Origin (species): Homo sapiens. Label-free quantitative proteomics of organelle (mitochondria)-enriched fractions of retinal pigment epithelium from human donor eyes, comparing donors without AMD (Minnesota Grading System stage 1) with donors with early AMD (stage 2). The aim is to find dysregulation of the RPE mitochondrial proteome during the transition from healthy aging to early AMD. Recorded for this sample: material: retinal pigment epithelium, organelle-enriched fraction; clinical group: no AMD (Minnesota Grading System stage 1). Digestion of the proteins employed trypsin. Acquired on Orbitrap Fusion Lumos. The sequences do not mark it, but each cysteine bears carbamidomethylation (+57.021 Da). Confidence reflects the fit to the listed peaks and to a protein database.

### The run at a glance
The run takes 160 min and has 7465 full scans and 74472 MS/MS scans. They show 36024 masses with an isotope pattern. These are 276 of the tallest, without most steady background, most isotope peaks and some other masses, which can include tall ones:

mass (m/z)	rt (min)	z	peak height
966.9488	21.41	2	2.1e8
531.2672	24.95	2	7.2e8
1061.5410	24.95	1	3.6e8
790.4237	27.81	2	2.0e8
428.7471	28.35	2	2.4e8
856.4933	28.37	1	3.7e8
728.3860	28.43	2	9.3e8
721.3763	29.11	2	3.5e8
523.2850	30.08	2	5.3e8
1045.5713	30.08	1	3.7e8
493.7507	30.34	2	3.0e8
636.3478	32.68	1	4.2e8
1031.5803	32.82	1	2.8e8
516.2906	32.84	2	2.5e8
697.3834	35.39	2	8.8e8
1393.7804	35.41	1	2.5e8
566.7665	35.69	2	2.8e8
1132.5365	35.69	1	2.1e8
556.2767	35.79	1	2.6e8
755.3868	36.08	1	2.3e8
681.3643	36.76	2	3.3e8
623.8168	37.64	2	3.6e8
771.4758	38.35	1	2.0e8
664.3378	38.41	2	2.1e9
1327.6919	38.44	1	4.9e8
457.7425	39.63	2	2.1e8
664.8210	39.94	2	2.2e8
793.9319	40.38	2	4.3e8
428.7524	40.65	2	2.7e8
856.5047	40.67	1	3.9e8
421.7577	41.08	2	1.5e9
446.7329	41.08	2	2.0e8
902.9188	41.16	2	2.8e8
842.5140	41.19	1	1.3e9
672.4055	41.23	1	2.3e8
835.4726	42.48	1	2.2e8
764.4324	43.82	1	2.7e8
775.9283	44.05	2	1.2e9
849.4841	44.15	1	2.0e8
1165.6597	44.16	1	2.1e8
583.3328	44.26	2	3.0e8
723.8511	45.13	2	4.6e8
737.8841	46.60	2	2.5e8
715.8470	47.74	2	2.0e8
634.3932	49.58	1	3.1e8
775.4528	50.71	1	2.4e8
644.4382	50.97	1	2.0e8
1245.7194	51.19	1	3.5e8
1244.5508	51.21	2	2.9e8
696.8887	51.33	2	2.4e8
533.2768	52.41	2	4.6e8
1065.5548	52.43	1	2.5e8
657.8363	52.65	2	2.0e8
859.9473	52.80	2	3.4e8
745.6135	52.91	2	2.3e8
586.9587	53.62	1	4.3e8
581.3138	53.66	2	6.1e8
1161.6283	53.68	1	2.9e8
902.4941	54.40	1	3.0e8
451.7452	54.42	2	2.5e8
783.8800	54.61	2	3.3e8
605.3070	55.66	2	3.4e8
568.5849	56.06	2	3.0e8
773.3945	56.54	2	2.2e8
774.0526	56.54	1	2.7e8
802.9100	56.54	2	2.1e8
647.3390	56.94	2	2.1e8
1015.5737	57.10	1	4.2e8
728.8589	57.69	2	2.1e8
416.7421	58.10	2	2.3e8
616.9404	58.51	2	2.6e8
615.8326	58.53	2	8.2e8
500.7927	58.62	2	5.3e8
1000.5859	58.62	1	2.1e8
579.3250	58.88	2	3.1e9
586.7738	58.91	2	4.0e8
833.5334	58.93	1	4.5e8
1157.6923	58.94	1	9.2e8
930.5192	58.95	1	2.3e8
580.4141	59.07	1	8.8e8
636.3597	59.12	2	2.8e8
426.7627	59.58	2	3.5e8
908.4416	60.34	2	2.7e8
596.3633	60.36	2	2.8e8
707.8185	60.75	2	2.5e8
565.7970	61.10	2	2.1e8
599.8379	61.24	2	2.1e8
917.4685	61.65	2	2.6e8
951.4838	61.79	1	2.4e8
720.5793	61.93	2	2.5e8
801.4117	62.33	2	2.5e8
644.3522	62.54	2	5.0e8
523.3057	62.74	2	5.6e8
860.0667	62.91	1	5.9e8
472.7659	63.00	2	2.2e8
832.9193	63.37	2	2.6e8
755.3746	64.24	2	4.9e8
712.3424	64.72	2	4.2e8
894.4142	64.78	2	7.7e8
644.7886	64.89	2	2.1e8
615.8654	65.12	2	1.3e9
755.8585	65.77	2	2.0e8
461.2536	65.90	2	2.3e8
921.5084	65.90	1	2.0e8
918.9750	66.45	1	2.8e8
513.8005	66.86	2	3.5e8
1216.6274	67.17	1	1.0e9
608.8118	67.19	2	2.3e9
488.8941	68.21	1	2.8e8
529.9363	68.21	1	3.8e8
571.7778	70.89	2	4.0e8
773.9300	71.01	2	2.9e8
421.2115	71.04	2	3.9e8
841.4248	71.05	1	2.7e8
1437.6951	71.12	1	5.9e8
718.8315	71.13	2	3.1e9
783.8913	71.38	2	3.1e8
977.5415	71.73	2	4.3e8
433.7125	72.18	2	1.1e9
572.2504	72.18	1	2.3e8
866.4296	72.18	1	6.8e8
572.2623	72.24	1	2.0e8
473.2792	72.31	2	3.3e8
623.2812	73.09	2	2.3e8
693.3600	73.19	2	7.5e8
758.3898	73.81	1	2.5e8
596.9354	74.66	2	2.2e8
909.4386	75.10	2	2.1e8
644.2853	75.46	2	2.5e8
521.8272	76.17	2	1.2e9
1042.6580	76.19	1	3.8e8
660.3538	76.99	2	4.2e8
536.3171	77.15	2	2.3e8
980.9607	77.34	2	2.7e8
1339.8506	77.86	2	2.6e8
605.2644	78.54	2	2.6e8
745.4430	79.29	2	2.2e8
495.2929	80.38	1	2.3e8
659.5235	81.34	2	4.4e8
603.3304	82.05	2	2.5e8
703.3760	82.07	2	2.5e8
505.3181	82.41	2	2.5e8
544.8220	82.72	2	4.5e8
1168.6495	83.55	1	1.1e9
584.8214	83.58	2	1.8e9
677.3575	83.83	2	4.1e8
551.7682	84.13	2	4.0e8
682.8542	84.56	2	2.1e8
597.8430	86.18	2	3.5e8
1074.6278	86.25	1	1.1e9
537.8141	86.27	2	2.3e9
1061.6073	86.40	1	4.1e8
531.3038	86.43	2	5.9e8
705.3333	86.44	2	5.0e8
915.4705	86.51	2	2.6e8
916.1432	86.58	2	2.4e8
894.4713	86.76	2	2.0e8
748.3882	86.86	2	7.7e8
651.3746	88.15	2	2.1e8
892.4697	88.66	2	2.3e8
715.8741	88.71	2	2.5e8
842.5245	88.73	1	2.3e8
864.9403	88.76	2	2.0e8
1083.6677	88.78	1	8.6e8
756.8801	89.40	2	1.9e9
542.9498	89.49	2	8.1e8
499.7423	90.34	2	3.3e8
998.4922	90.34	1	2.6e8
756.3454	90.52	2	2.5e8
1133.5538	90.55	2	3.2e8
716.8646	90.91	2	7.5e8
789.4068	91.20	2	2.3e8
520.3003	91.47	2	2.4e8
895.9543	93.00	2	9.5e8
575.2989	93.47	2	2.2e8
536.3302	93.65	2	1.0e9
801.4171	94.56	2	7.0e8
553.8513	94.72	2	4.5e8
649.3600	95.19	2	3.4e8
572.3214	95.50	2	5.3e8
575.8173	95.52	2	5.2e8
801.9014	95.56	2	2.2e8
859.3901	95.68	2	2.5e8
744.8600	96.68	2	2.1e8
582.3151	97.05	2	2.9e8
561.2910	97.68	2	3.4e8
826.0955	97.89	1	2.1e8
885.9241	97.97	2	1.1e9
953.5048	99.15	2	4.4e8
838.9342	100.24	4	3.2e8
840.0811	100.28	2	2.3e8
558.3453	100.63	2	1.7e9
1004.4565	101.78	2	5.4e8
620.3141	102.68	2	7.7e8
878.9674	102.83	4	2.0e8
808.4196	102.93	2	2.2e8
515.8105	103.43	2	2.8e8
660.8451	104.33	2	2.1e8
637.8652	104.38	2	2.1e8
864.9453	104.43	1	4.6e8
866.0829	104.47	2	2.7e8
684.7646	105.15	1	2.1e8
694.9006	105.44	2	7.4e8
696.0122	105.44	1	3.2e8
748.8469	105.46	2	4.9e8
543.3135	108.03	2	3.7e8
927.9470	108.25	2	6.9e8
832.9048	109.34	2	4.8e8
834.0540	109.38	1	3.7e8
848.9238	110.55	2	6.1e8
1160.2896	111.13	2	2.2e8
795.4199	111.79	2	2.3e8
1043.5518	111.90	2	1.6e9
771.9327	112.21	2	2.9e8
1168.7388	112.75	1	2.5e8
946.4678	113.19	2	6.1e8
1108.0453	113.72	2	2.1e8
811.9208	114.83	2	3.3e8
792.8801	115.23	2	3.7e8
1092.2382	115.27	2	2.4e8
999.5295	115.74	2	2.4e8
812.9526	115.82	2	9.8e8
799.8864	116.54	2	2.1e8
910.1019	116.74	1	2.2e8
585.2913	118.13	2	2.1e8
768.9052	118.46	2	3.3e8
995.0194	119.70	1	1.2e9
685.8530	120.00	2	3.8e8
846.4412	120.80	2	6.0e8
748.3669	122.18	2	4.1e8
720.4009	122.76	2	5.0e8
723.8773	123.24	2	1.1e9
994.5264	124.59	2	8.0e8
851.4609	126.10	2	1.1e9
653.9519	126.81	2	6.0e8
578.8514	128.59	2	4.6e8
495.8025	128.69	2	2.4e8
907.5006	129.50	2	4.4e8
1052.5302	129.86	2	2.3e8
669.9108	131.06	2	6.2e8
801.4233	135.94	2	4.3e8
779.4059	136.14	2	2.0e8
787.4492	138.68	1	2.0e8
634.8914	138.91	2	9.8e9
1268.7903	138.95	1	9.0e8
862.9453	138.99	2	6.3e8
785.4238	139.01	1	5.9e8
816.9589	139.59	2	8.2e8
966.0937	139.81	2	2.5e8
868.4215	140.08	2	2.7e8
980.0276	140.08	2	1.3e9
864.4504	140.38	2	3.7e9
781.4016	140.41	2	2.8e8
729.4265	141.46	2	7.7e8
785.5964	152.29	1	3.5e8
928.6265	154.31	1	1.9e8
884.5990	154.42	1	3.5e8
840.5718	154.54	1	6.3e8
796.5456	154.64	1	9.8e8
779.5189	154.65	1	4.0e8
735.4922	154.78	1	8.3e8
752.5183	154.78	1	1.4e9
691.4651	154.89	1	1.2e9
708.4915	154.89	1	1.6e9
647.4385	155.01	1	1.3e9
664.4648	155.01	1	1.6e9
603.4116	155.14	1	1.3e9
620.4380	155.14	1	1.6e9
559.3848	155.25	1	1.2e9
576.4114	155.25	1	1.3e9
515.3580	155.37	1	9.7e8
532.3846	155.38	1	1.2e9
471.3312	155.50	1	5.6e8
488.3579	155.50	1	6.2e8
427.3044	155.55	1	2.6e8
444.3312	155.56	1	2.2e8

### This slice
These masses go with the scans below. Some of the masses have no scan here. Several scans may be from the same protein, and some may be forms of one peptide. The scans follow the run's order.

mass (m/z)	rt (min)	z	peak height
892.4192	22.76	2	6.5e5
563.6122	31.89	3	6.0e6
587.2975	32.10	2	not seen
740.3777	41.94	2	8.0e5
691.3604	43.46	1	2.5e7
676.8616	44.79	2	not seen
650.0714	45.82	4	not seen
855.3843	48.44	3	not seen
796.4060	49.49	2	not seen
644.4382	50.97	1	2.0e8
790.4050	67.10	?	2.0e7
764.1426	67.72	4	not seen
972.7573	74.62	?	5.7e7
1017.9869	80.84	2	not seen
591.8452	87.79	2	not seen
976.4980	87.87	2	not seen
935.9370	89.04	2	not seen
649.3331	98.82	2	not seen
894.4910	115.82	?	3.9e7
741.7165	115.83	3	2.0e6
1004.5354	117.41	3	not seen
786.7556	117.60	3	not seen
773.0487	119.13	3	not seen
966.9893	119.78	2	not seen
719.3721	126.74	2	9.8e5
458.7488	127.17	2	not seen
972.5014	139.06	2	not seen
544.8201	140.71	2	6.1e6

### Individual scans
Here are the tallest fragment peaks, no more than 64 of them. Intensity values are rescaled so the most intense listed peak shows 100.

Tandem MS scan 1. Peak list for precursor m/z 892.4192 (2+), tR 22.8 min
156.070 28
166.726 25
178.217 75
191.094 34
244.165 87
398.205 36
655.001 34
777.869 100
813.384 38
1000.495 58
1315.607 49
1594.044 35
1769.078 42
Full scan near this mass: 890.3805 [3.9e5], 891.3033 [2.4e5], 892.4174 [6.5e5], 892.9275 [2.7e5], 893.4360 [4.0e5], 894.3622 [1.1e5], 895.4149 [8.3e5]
First choice: SAAPAAGEEPSKEEGEPK (good)
Peak assignments: y2 = 244.165 | y9 = 1000.495 | y12 = 1315.607 | y15^2+ = 777.869 | y16^2+ = 813.384 | b5 = 398.205

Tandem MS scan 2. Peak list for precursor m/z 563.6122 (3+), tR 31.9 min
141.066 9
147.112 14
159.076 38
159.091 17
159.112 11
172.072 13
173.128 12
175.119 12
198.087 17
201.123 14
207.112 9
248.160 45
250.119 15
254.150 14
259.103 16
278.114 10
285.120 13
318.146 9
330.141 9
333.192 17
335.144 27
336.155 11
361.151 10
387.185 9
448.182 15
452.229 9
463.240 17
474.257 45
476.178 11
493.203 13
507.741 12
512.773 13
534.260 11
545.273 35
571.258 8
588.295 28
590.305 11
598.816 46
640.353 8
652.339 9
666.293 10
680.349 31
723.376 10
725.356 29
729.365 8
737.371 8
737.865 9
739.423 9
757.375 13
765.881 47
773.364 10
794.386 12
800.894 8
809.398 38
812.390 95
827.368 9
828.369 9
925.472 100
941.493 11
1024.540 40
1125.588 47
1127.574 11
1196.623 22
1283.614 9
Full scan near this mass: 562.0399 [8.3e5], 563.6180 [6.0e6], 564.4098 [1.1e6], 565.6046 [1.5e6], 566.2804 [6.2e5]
First choice: ASGNYATVISHNPETK (firm)
Peak assignments: y1 = 147.112 | y2 = 248.160 | y4 = 474.257 | y5 = 588.295 | y6 = 725.356 | y7 = 812.390 | y8 = 925.472 | y8^2+ = 463.240 | y9 = 1024.540 | y9^2+ = 512.773 | y10 = 1125.588 | y11 = 1196.623 | y11^2+ = 598.816 | y12^2+ = 680.349 | y13^2+ = 737.371 | y14^2+ = 765.881 | y15^2+ = 809.398 | b2 = 159.076 | b4 = 330.141 | b5 = 493.203 | y7-18 = 794.386 | y11-17^2+ = 590.305 | y14-17^2+ = 757.375 | b2-18 = 141.066 | b3-18 = 198.087 | b5-17 = 476.178 | int. GN = 172.072 | int. TV-28 = 173.128 | int. TV = 201.123 | int. NY-28 = 250.119 | int. SGN = 259.103 | int. NY = 278.114 | int. YAT-18 = 318.146 | int. YAT = 336.155

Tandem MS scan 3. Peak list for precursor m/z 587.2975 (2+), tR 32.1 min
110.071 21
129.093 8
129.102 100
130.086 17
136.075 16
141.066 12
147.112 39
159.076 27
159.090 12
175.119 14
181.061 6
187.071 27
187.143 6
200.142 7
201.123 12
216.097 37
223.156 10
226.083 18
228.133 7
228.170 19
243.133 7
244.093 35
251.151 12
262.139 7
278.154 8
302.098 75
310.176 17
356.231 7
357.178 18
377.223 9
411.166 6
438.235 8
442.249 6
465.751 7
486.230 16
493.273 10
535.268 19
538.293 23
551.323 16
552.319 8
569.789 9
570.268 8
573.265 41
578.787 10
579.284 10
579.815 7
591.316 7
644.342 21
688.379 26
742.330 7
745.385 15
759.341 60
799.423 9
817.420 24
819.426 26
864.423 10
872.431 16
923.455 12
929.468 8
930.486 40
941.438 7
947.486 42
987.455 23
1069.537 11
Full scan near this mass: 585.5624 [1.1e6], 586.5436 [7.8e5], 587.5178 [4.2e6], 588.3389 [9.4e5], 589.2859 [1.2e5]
First choice: NELEHLQYK (firm)
Peak assignments: y1 = 147.112 | y2 = 310.176 | y3 = 438.235 | y4 = 551.323 | y5 = 688.379 | y6 = 817.420 | y7^2+ = 465.751 | b2 = 244.093 | b3 = 357.178 | b7 = 864.423 | y1-18 = 129.102 | y1-17 = 130.086 | b2-18 = 226.083 | a2 = 216.097 | p-17^2+ = 578.787 | int. LEHL = 493.273 | immonium H = 110.071 | immonium Y = 136.075 | p-17^2+ iso1 = 579.284
Apparently also in the isolation window: DADLWSSHDK [z=2] - b2 = 187.071 | y2 = 262.139 | b3 = 302.098 | y4 = 486.230 | y5 = 573.265 | y6 = 759.341 | y7 = 872.431 | y8 = 987.455

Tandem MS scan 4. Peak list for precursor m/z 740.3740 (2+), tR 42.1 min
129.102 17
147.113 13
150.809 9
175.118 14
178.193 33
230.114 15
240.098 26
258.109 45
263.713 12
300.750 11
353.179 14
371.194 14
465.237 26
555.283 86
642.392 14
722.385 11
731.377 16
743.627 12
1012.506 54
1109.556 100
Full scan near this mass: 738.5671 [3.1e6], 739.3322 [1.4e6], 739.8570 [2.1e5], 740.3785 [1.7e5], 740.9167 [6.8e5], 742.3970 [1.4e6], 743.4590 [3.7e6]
First choice: QELPPEEQGPSIR (good)
Peak assignments: y1 = 175.118 | y9 = 1012.506 | y10 = 1109.556 | y10^2+ = 555.283 | b2 = 258.109 | b3 = 371.194 | b2-18 = 240.098 | b3-18 = 353.179 | a2 = 230.114 | p-18^2+ = 731.377

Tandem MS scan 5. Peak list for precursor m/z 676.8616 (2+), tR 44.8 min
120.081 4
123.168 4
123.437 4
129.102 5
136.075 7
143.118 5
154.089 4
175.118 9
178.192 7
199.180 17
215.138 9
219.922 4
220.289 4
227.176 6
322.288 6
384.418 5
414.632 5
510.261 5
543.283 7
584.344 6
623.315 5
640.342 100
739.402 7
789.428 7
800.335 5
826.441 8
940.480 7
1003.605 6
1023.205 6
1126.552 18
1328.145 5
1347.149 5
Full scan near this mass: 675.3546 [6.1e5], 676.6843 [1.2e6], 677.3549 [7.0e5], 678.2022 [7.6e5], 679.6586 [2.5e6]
First choice: LLGENSVPPSPSR (firm)
Peak assignments: y1 = 175.118 | y5 = 543.283 | y6 = 640.342 | y7 = 739.402 | y8 = 826.441 | y9 = 940.480 | y11 = 1126.552 | b2 = 227.176 | y6-17 = 623.315 | b5-17 = 510.261 | a2 = 199.180

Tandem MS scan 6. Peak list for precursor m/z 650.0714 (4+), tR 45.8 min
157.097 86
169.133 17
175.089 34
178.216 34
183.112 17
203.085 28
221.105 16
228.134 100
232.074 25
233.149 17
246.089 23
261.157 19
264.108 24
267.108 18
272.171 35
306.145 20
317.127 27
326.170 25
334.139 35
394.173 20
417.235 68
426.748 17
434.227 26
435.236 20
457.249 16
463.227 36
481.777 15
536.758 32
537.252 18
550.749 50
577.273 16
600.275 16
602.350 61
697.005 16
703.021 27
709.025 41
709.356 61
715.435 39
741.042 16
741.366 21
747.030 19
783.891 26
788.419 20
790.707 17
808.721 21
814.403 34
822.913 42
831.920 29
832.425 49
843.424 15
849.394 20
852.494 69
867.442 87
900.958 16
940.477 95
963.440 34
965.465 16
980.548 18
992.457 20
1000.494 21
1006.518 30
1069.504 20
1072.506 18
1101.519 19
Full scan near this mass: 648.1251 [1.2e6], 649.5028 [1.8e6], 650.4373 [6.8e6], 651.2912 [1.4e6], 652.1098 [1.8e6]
First choice: GVAM[+15.9949]NPVEHPFGGGNHQHIGKPSTI (speculative); else GVAMNPVEHP[+15.9949]FGGGNHQHIGKPSTI (speculative); else GVAMNPVEHPFGGGNH[+15.9949]QHIGKPSTI (speculative)
Peak assignments (best match): y2 = 233.149 | y4 = 417.235 | y6 = 602.350 | y7 = 715.435 | y8 = 852.494 | y8^2+ = 426.748 | y9 = 980.548 | y19^2+ = 1006.518 | y22^3+ = 790.707 | y23^3+ = 814.403 | b2 = 157.097 | b3 = 228.134 | y9-18^2+ = 481.777 | int. PVE = 326.170 | int. PVEH = 463.227

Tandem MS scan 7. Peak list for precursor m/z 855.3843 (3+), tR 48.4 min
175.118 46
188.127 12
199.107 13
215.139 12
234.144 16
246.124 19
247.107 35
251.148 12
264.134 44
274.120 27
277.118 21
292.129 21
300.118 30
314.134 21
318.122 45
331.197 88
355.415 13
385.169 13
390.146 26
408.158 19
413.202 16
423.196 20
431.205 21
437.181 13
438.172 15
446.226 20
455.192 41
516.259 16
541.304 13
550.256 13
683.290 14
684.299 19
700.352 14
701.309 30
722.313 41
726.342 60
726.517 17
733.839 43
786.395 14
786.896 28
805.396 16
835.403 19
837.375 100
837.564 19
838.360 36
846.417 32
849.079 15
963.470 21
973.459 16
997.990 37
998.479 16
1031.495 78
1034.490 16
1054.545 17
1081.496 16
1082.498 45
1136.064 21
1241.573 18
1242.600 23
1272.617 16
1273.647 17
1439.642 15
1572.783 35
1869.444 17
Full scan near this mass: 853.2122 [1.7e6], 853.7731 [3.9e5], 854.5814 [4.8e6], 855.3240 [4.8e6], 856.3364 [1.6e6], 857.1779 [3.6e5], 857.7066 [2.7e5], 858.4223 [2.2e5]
First choice: EAEAPAGGDPAGLLPPEWEEDEER (tentative); else MSCVARSGGAGGGACGFRSGAGSFGSR (speculative)
Peak assignments (best match): y1 = 175.118 | y14^2+ = 835.403 | y20^2+ = 1082.498 | b8 = 683.290 | b17 = 1572.783

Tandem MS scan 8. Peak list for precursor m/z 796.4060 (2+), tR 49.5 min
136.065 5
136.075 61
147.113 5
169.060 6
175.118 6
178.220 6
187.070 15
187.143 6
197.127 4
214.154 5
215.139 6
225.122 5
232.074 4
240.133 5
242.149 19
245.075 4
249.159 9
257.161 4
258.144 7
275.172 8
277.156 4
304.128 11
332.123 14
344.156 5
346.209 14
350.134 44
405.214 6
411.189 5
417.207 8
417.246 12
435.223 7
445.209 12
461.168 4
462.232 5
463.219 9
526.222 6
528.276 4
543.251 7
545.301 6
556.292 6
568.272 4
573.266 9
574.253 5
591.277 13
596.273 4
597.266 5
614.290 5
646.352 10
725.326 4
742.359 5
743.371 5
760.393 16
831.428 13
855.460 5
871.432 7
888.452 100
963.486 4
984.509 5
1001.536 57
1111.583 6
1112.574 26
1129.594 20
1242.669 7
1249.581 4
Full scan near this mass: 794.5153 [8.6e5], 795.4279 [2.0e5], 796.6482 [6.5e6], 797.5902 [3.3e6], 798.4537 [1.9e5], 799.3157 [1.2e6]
First choice: EGYLQIGANTQAAQK (firm)
Peak assignments: y1 = 147.113 | y2 = 275.172 | y3 = 346.209 | y4 = 417.246 | y5 = 545.301 | y6 = 646.352 | y7 = 760.393 | y8 = 831.428 | y9 = 888.452 | y10 = 1001.536 | y11 = 1129.594 | y12 = 1242.669 | b2 = 187.070 | b3 = 350.134 | b4 = 463.219 | b5 = 591.277 | y2-18 = 257.161 | y2-17 = 258.144 | y5-17 = 528.276 | y9-17 = 871.432 | y10-17 = 984.509 | y11-18 = 1111.583 | y11-17 = 1112.574 | y11-18^2+ = 556.292 | b2-18 = 169.060 | b3-18 = 332.123 | b4-18 = 445.209 | b5-18 = 573.266 | b5-17 = 574.253 | b7-18 = 743.371 | a4 = 435.223 | int. LQ-28 = 214.154 | int. LQ = 242.149 | int. YL-28 = 249.159 | int. YL = 277.156 | int. NTQ = 344.156 | int. YLQ = 405.214 | int. GYLQ = 462.232 | immonium Y = 136.075

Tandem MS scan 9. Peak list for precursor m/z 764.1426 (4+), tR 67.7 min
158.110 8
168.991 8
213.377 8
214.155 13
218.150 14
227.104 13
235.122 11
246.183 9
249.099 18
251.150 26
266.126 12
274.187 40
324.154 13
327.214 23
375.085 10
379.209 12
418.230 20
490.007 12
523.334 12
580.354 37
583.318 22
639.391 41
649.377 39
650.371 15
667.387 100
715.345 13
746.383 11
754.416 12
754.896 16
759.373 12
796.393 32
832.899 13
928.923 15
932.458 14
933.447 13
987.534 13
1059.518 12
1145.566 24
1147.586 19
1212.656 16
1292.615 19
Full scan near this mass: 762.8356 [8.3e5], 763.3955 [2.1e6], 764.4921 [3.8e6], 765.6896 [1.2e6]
First choice: RGLPVGSPPESIISPHHTSEDSELIAEAK (good)
Peak assignments: y2 = 218.150 | y4 = 418.230 | y12 = 1292.615 | y13^2+ = 715.345 | y17^2+ = 932.458 | y21^2+ = 1145.566 | y22^3+ = 796.393 | b3 = 327.214 | b5 = 523.334 | b6 = 580.354 | b7 = 667.387 | b7-18 = 649.377 | b7-17 = 650.371 | a7 = 639.391 | int. PE = 227.104 | int. PPE = 324.154

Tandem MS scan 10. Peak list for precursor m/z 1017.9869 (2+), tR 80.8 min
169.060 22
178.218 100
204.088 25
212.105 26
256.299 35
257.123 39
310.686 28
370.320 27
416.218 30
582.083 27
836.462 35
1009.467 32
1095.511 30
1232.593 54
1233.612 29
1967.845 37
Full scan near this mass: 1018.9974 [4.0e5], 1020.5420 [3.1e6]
First choice: ANAAAYLQHLCFENEGVK (tentative)
Peak assignments: y9 = 1095.511 | y10 = 1232.593 | b3 = 257.123 | b2-17 = 169.060 | p-17^2+ = 1009.467

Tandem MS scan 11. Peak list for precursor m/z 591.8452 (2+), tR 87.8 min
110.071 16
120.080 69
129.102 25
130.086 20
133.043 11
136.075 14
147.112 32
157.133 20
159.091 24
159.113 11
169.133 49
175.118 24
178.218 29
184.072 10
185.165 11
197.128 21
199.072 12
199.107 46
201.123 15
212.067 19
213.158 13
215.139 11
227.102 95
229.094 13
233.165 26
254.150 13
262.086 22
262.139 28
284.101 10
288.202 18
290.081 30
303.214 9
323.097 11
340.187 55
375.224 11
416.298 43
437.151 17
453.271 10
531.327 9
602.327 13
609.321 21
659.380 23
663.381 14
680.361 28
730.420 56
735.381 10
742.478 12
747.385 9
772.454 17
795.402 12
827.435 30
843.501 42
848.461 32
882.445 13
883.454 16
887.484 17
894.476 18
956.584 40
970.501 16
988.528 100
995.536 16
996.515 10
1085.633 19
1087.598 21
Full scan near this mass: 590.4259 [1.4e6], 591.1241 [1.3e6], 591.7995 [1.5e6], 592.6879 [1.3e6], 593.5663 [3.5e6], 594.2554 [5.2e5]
First choice: EPLLKDPSRK (speculative); else PELKLDPSRK (speculative); else EPLKLDPSRK (speculative)
Peak assignments (best match): y1 = 147.112 | y2 = 303.214 | y5 = 602.327 | y6 = 730.420 | y7 = 843.501 | y8 = 956.584 | b2 = 227.102 | b3 = 340.187 | b4 = 453.271 | y1-18 = 129.102 | y1-17 = 130.086 | a2 = 199.107

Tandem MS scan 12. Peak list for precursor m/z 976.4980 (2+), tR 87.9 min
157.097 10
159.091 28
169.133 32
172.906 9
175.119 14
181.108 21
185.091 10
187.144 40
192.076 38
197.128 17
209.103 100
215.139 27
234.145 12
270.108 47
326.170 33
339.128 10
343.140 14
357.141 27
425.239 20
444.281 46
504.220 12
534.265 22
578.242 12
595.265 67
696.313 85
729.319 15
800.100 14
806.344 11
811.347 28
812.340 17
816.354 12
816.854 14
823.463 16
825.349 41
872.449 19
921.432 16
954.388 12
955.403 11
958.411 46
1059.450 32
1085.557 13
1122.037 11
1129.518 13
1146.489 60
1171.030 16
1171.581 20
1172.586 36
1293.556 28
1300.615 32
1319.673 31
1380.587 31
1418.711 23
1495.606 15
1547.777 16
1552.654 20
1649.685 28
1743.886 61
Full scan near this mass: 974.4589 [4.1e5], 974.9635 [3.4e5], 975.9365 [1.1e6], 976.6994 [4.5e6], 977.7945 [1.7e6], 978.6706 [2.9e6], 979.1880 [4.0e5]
First choice: AHPVEVFSFDLHEPLSK (firm)
Peak assignments: y2 = 234.145 | y4 = 444.281 | y7 = 823.463 | y9 = 1085.557 | y10 = 1172.586 | y11 = 1319.673 | y12 = 1418.711 | y13 = 1547.777 | y15 = 1743.886 | y15^2+ = 872.449 | b2 = 209.103 | b5 = 534.265 | b10 = 1129.518 | a2 = 181.108 | int. PVE = 326.170 | int. PVEV = 425.239

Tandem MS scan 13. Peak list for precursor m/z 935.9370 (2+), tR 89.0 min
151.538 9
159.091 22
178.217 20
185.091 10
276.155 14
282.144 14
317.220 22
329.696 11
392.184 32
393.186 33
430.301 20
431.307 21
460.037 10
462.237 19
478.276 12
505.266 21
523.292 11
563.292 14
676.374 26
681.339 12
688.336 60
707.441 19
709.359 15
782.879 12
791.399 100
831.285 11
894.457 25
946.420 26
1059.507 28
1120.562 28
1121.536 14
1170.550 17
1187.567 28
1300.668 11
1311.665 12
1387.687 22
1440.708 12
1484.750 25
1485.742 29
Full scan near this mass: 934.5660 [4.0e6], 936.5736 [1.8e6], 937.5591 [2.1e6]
First choice: DSSPPSLQIEEPEWEK (firm)
Peak assignments: y2 = 276.155 | y3 = 462.237 | y5 = 688.336 | y7 = 946.420 | y8 = 1059.507 | y9 = 1187.567 | y10 = 1300.668 | y11 = 1387.687 | y12 = 1484.750 | y13^2+ = 791.399 | y9-17 = 1170.550 | y13-17^2+ = 782.879 | int. SPP = 282.144 | int. PPSLQ = 523.292 | immonium W = 159.091 | y12 iso1 = 1485.742

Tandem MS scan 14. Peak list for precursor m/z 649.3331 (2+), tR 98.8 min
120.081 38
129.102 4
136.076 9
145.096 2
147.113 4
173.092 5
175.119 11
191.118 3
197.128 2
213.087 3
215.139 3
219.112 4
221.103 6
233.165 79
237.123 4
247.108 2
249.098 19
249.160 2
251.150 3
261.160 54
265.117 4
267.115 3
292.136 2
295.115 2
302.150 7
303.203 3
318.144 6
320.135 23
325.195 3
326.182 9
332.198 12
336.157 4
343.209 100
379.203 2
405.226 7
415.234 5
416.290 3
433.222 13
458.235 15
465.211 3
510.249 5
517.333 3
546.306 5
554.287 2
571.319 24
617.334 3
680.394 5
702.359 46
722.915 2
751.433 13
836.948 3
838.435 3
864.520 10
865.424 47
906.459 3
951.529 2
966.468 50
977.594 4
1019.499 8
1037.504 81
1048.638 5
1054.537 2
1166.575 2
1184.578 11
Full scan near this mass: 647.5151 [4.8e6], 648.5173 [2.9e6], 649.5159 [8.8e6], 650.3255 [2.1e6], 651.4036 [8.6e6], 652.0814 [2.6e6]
First choice: LFATYMLDPAR (firm)
Peak assignments: y1 = 175.119 | y3 = 343.209 | y4 = 458.235 | y5 = 571.319 | y6 = 702.359 | y7 = 865.424 | y8 = 966.468 | y9 = 1037.504 | y10 = 1184.578 | b2 = 261.160 | b3 = 332.198 | y3-18 = 325.195 | y3-17 = 326.182 | y5-17 = 554.287 | y9-18 = 1019.499 | y9-18^2+ = 510.249 | y10-18 = 1166.575 | b4-18 = 415.234 | a2 = 233.165 | int. AT-28 = 145.096 | int. AT = 173.092 | int. FA-28 = 191.118 | int. DP = 213.087 | int. FA = 219.112 | int. TY-28 = 237.123 | int. TY-18 = 247.108 | int. TY = 265.117 | int. ATY-18 = 318.144 | int. ATY = 336.157 | immonium F = 120.081 | immonium Y = 136.076

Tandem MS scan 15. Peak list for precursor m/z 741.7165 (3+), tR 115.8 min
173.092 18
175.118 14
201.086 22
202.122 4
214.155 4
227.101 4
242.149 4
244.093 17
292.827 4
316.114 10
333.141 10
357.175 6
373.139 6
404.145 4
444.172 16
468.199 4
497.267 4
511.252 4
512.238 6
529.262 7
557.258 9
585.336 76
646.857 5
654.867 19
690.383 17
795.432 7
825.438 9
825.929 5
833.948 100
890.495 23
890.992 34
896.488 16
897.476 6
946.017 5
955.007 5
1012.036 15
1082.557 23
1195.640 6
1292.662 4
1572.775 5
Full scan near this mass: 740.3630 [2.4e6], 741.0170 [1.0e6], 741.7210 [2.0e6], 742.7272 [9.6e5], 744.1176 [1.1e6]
First choice: AEDQLWTAPELLRDPALER (good)
Peak assignments: y1 = 175.118 | y5 = 585.336 | y11^2+ = 654.867 | y12^2+ = 690.383 | y14^2+ = 833.948 | y15^2+ = 890.495 | y17^2+ = 1012.036 | b2 = 201.086 | b3 = 316.114 | b4 = 444.172 | b5 = 557.258 | y14-17^2+ = 825.438 | y16-17^2+ = 946.017 | a2 = 173.092 | a5 = 529.262 | int. QL-28 = 214.155 | int. PE = 227.101 | int. QL = 242.149 | int. DQ = 244.093 | int. DQL = 357.175 | y15^2+ iso1 = 890.992

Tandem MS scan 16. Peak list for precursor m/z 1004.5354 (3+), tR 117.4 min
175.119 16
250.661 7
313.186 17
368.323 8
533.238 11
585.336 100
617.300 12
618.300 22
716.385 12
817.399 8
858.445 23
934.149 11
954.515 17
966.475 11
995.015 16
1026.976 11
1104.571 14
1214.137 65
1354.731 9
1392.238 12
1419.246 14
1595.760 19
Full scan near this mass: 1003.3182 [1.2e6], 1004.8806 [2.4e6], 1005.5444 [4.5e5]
Against scan 15, the neutral mass is about 788.46 Da heavier. Recurring here: that scan's y1 and y5. Shifted by that mass: scan 15's b3 to 1104.571 (b10 here).
First choice: VLPEPPRAEDQLWTAPELLRDPALER (tentative)
Peak assignments: y1 = 175.119 | y5 = 585.336 | y16^2+ = 954.515 | b10 = 1104.571 | b21^2+ = 1214.137 | b24^2+ = 1354.731 | b25^2+ = 1419.246

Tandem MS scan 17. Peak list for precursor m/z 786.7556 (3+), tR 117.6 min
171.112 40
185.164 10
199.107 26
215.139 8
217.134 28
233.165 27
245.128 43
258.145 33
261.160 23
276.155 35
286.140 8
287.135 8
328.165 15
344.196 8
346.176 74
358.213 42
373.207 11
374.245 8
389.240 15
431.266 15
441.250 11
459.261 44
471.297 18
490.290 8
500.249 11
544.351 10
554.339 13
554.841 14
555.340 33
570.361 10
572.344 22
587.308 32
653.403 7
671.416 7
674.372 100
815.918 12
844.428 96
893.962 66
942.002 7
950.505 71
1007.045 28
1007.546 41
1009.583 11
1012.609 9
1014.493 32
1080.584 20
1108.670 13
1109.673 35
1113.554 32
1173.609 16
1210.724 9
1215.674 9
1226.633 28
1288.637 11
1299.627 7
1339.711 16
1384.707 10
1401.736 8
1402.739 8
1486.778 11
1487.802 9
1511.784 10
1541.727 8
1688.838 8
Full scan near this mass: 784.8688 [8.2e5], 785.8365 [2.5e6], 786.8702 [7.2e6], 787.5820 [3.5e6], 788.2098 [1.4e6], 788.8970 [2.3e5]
First choice: TPFLLVGTQIDLRDDPSTIEK (firm)
Peak assignments: y2 = 276.155 | y3 = 389.240 | y4 = 490.290 | y6 = 674.372 | y10 = 1173.609 | y10^2+ = 587.308 | y11 = 1288.637 | y12 = 1401.736 | y14^2+ = 815.918 | y15^2+ = 844.428 | y16^2+ = 893.962 | y17^2+ = 950.505 | y18^2+ = 1007.045 | y19^2+ = 1080.584 | b2 = 199.107 | b3 = 346.176 | b4 = 459.261 | b5 = 572.344 | b6 = 671.416 | y2-18 = 258.145 | y12-17 = 1384.707 | y13-18 = 1511.784 | y17-17^2+ = 942.002 | b3-18 = 328.165 | b4-18 = 441.250 | b5-18 = 554.339 | b6-18 = 653.403 | a2 = 171.112 | a4 = 431.266 | a5 = 544.351 | int. TI = 215.139 | int. PF-28 = 217.134 | int. FL-28 = 233.165 | int. PF = 245.128 | int. FL = 261.160 | int. PST = 286.140 | int. GTQ = 287.135 | int. PFL = 358.213 | int. FLL = 374.245 | int. PFLL = 471.297 | int. DLRD = 500.249 | int. PFLLV = 570.361 | y18^2+ iso1 = 1007.546 | y12 iso1 = 1402.739

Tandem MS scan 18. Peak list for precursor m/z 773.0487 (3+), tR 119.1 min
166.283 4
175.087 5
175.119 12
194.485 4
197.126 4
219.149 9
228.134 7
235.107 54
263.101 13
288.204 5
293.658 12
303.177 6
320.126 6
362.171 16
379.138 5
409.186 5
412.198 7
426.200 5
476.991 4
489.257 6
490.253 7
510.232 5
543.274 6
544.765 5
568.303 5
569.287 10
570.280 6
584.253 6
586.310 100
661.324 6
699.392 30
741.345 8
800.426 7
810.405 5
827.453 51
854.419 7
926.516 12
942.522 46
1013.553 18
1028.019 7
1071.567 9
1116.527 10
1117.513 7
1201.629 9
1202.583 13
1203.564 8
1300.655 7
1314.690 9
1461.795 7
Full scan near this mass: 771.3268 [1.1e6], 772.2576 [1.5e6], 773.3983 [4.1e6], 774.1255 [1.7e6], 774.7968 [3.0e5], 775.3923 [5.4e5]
First choice: DFGPSSQHFLSTSVQLPWQR (firm)
Peak assignments: y1 = 175.119 | y2 = 303.177 | y3 = 489.257 | y4 = 586.310 | y4^2+ = 293.658 | y5 = 699.392 | y6 = 827.453 | y7 = 926.516 | y8 = 1013.553 | y10 = 1201.629 | y12 = 1461.795 | y18^2+ = 1028.019 | b2 = 263.101 | b3 = 320.126 | b10 = 1116.527 | b11 = 1203.564 | y4-18 = 568.303 | y4-17 = 569.287 | a2 = 235.107 | int. VQ = 228.134 | int. PWQ = 412.198

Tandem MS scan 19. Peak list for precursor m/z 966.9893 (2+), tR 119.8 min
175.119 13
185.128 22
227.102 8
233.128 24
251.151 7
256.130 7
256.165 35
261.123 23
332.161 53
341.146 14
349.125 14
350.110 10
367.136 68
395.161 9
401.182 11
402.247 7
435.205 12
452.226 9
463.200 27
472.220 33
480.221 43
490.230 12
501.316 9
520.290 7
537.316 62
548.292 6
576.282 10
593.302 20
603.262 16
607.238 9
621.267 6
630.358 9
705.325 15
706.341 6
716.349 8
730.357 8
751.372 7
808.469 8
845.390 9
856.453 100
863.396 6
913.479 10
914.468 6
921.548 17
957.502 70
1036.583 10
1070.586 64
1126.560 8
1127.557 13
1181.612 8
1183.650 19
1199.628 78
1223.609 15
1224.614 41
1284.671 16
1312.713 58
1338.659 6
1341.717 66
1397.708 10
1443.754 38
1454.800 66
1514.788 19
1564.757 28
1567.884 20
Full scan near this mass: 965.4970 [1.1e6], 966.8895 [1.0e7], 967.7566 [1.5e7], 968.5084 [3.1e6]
First choice: SAPYAMLELTPEEVVQR (firm)
Peak assignments: y1 = 175.119 | y3 = 402.247 | y4 = 501.316 | y5 = 630.358 | y7 = 856.453 | y8 = 957.502 | y9 = 1070.586 | y10 = 1199.628 | y11 = 1312.713 | y12 = 1443.754 | y13 = 1514.788 | b3 = 256.130 | b5 = 490.230 | b6 = 621.267 | b8 = 863.396 | y10-18 = 1181.612 | y16-18^2+ = 914.468 | b4-18 = 401.182 | b5-18 = 472.220 | b6-18 = 603.262 | b7-18 = 716.349 | b8-18 = 845.390 | int. APY = 332.161 | int. PYAM = 463.200 | int. PYAML = 576.282 | int. PYAMLE = 705.325
Apparently also in the isolation window: DNHLLGTFDLTGIPPAPR [z=2] - b3 = 367.136 | b4 = 480.221 | y5 = 537.316 | b5 = 593.302 | b7 = 751.372 | y8 = 808.469 | y9 = 921.548 | y10 = 1036.583 | b10 = 1126.560 | y11 = 1183.650 | y13 = 1341.717 | b13 = 1397.708 | y14 = 1454.800 | y15 = 1567.884

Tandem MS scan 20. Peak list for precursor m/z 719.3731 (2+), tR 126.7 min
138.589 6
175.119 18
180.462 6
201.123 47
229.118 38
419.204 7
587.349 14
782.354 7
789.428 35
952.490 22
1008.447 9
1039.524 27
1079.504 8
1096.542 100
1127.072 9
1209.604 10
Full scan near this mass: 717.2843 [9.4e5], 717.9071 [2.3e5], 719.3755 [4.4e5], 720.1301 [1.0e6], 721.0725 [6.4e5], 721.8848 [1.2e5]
First choice: DLIGSYAMAELVR (firm)
Peak assignments: y1 = 175.119 | y5 = 587.349 | y7 = 789.428 | y8 = 952.490 | y9 = 1039.524 | y10 = 1096.542 | b2 = 229.118 | a2 = 201.123

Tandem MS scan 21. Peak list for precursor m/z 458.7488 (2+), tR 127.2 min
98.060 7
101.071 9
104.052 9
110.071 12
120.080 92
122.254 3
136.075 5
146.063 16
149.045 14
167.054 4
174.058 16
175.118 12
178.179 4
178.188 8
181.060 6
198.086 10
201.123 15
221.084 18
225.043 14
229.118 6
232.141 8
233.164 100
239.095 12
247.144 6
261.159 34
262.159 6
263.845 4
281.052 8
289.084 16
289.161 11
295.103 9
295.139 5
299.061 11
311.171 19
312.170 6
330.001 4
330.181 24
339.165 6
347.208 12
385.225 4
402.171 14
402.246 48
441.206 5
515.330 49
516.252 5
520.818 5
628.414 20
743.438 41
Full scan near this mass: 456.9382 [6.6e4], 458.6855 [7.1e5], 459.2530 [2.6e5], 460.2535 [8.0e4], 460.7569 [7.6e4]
First choice: [+42.0106]-MDLILNR (firm)
Peak assignments: y1 = 175.118 | y2 = 289.161 | y3 = 402.246 | y4 = 515.330 | y5 = 628.414 | y6 = 743.438 | b1 = 174.058 | b2 = 289.084 | b3 = 402.171 | a1 = 146.063 | immonium M = 104.052

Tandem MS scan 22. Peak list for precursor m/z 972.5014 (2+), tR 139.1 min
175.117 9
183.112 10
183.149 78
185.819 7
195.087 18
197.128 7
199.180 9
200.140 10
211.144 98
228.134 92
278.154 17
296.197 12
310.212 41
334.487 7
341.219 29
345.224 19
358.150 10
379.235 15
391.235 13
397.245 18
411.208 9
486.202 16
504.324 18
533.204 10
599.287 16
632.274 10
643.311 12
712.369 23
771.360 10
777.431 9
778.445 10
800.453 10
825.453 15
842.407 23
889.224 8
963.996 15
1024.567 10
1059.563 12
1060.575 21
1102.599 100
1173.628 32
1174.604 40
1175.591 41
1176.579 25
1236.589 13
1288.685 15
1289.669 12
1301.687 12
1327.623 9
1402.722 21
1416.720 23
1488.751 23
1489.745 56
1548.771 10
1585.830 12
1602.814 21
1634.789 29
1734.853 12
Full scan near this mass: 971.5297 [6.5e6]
First choice: PLVSMDQAPVECILLMK (firm)
Peak assignments: y2 = 278.154 | y3 = 391.235 | y4 = 504.324 | y6 = 777.431 | y9 = 1102.599 | y10 = 1173.628 | y11 = 1301.687 | y12 = 1416.720 | y14 = 1634.789 | b2 = 211.144 | b3 = 310.212 | b4 = 397.245 | b6 = 643.311 | b7 = 771.360 | b8 = 842.407 | b12 = 1327.623 | b4-18 = 379.235 | a2 = 183.149 | p-17^2+ = 963.996 | int. PV = 197.128 | int. PVEC = 486.202 | int. PVECI = 599.287 | int. PVECIL = 712.369

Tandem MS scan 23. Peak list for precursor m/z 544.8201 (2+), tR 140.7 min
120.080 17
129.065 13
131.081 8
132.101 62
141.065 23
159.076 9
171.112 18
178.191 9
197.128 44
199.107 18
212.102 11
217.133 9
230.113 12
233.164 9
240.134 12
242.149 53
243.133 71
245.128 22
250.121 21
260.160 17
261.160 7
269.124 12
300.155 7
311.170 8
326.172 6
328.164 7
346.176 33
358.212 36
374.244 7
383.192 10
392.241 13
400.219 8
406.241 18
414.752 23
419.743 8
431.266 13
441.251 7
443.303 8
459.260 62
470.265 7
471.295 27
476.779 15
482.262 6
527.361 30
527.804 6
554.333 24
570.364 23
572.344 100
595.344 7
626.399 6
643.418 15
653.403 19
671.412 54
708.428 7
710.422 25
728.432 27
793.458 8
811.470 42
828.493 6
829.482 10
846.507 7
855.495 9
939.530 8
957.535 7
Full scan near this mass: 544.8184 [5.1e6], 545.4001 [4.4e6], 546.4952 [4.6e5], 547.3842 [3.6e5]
Compared with scan 17, this peptide measures about 1269.62 Da lighter. The peaks in common include scan 17's b2, b3, b4, b5 and b6.
First choice: TPFLLVGTQI (firm)
Peak assignments: y1 = 132.101 | y2 = 260.160 | b2 = 199.107 | b3 = 346.176 | b4 = 459.260 | b5 = 572.344 | b6 = 671.412 | b7 = 728.432 | b8 = 829.482 | b9 = 957.535 | y2-18 = 242.149 | y2-17 = 243.133 | y4-18 = 400.219 | b3-18 = 328.164 | b4-18 = 441.251 | b5-18 = 554.333 | b6-18 = 653.403 | b7-18 = 710.422 | b8-18 = 811.470 | b9-18 = 939.530 | a2 = 171.112 | a4 = 431.266 | a6 = 643.418 | int. GT-28 = 131.081 | int. GT-18 = 141.065 | int. GT = 159.076 | int. TQ-18 = 212.102 | int. PF-28 = 217.133 | int. TQ = 230.113 | int. FL-28 = 233.164 | int. PF = 245.128 | int. FL = 261.160 | int. PFL = 358.212 | int. FLL = 374.244 | int. PFLL = 471.295 | int. PFLLV = 570.364 | immonium F = 120.080

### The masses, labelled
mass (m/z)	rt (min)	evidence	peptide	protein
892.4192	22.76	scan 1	SAAPAAGEEPSKEEGEPK	BASP1
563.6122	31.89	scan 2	ASGNYATVISHNPETK	RPL8
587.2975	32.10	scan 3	NELEHLQYK	BBS7
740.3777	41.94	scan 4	QELPPEEQGPSIR	UNC13B
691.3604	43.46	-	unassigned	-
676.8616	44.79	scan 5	LLGENSVPPSPSR	TMEM176B
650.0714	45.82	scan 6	GVAM[+15.9949]NPVEHPFGGGNHQHIGKPSTI (site uncertain)	RPL8
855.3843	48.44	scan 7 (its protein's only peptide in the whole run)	EAEAPAGGDPAGLLPPEWEEDEER (uncertain)	CHMP7, if the peptide is right (rests on one peptide)
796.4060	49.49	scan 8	EGYLQIGANTQAAQK	CES1
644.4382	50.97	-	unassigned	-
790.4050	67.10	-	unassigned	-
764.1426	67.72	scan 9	RGLPVGSPPESIISPHHTSEDSELIAEAK	UTRN
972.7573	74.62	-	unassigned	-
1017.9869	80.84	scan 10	ANAAAYLQHLCFENEGVK (uncertain)	ARVCF, if the peptide is right
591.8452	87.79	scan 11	EPLLKDPSRK (only a guess)	-
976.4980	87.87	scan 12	AHPVEVFSFDLHEPLSK	TMEM175
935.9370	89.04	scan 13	DSSPPSLQIEEPEWEK	FAM234B
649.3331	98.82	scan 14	LFATYMLDPAR	GUCY2D
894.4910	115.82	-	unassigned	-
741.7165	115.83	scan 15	AEDQLWTAPELLRDPALER	GUCY2D
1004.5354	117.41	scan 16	VLPEPPRAEDQLWTAPELLRDPALER (uncertain)	GUCY2D, if the peptide is right
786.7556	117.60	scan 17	TPFLLVGTQIDLRDDPSTIEK	CDC42
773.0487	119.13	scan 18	DFGPSSQHFLSTSVQLPWQR	UTRN
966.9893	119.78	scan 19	SAPYAMLELTPEEVVQR	GUCY2D
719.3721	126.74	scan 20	DLIGSYAMAELVR	ARVCF
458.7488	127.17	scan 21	[+42.0106]-MDLILNR	BBS7
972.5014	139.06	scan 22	PLVSMDQAPVECILLMK	GUCY2D
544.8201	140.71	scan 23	TPFLLVGTQI	CDC42

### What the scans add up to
- Scans 2 and 6: 2 peptides of Large ribosomal subunit protein uL2 (RPL8, P62917). These scans cover residues 129-144 and 201-225 of its 257 residues.
- Scans 3 and 21: 2 peptides of BBSome complex member BBS7 (BBS7, Q8IWZ6). These scans cover residues 1-7 and 347-355 of its 715 residues.
- Scans 9 and 18: 2 peptides of Utrophin (UTRN, P46939). These scans cover residues 2801-2820 and 3291-3319 of its 3433 residues.
- Scans 14, 15, 19 and 22: 4 peptides of Retinal guanylyl cyclase 1 (GUCY2D, Q02846). These scans cover residues 414-424, 703-721, 743-759 and 769-785 of its 1103 residues. Scan 16 may belong here too.
- Scans 17 and 23: 2 peptides of Cell division control protein 42 homolog (CDC42, P60953). These scans cover residues 108-128 of its 191 residues.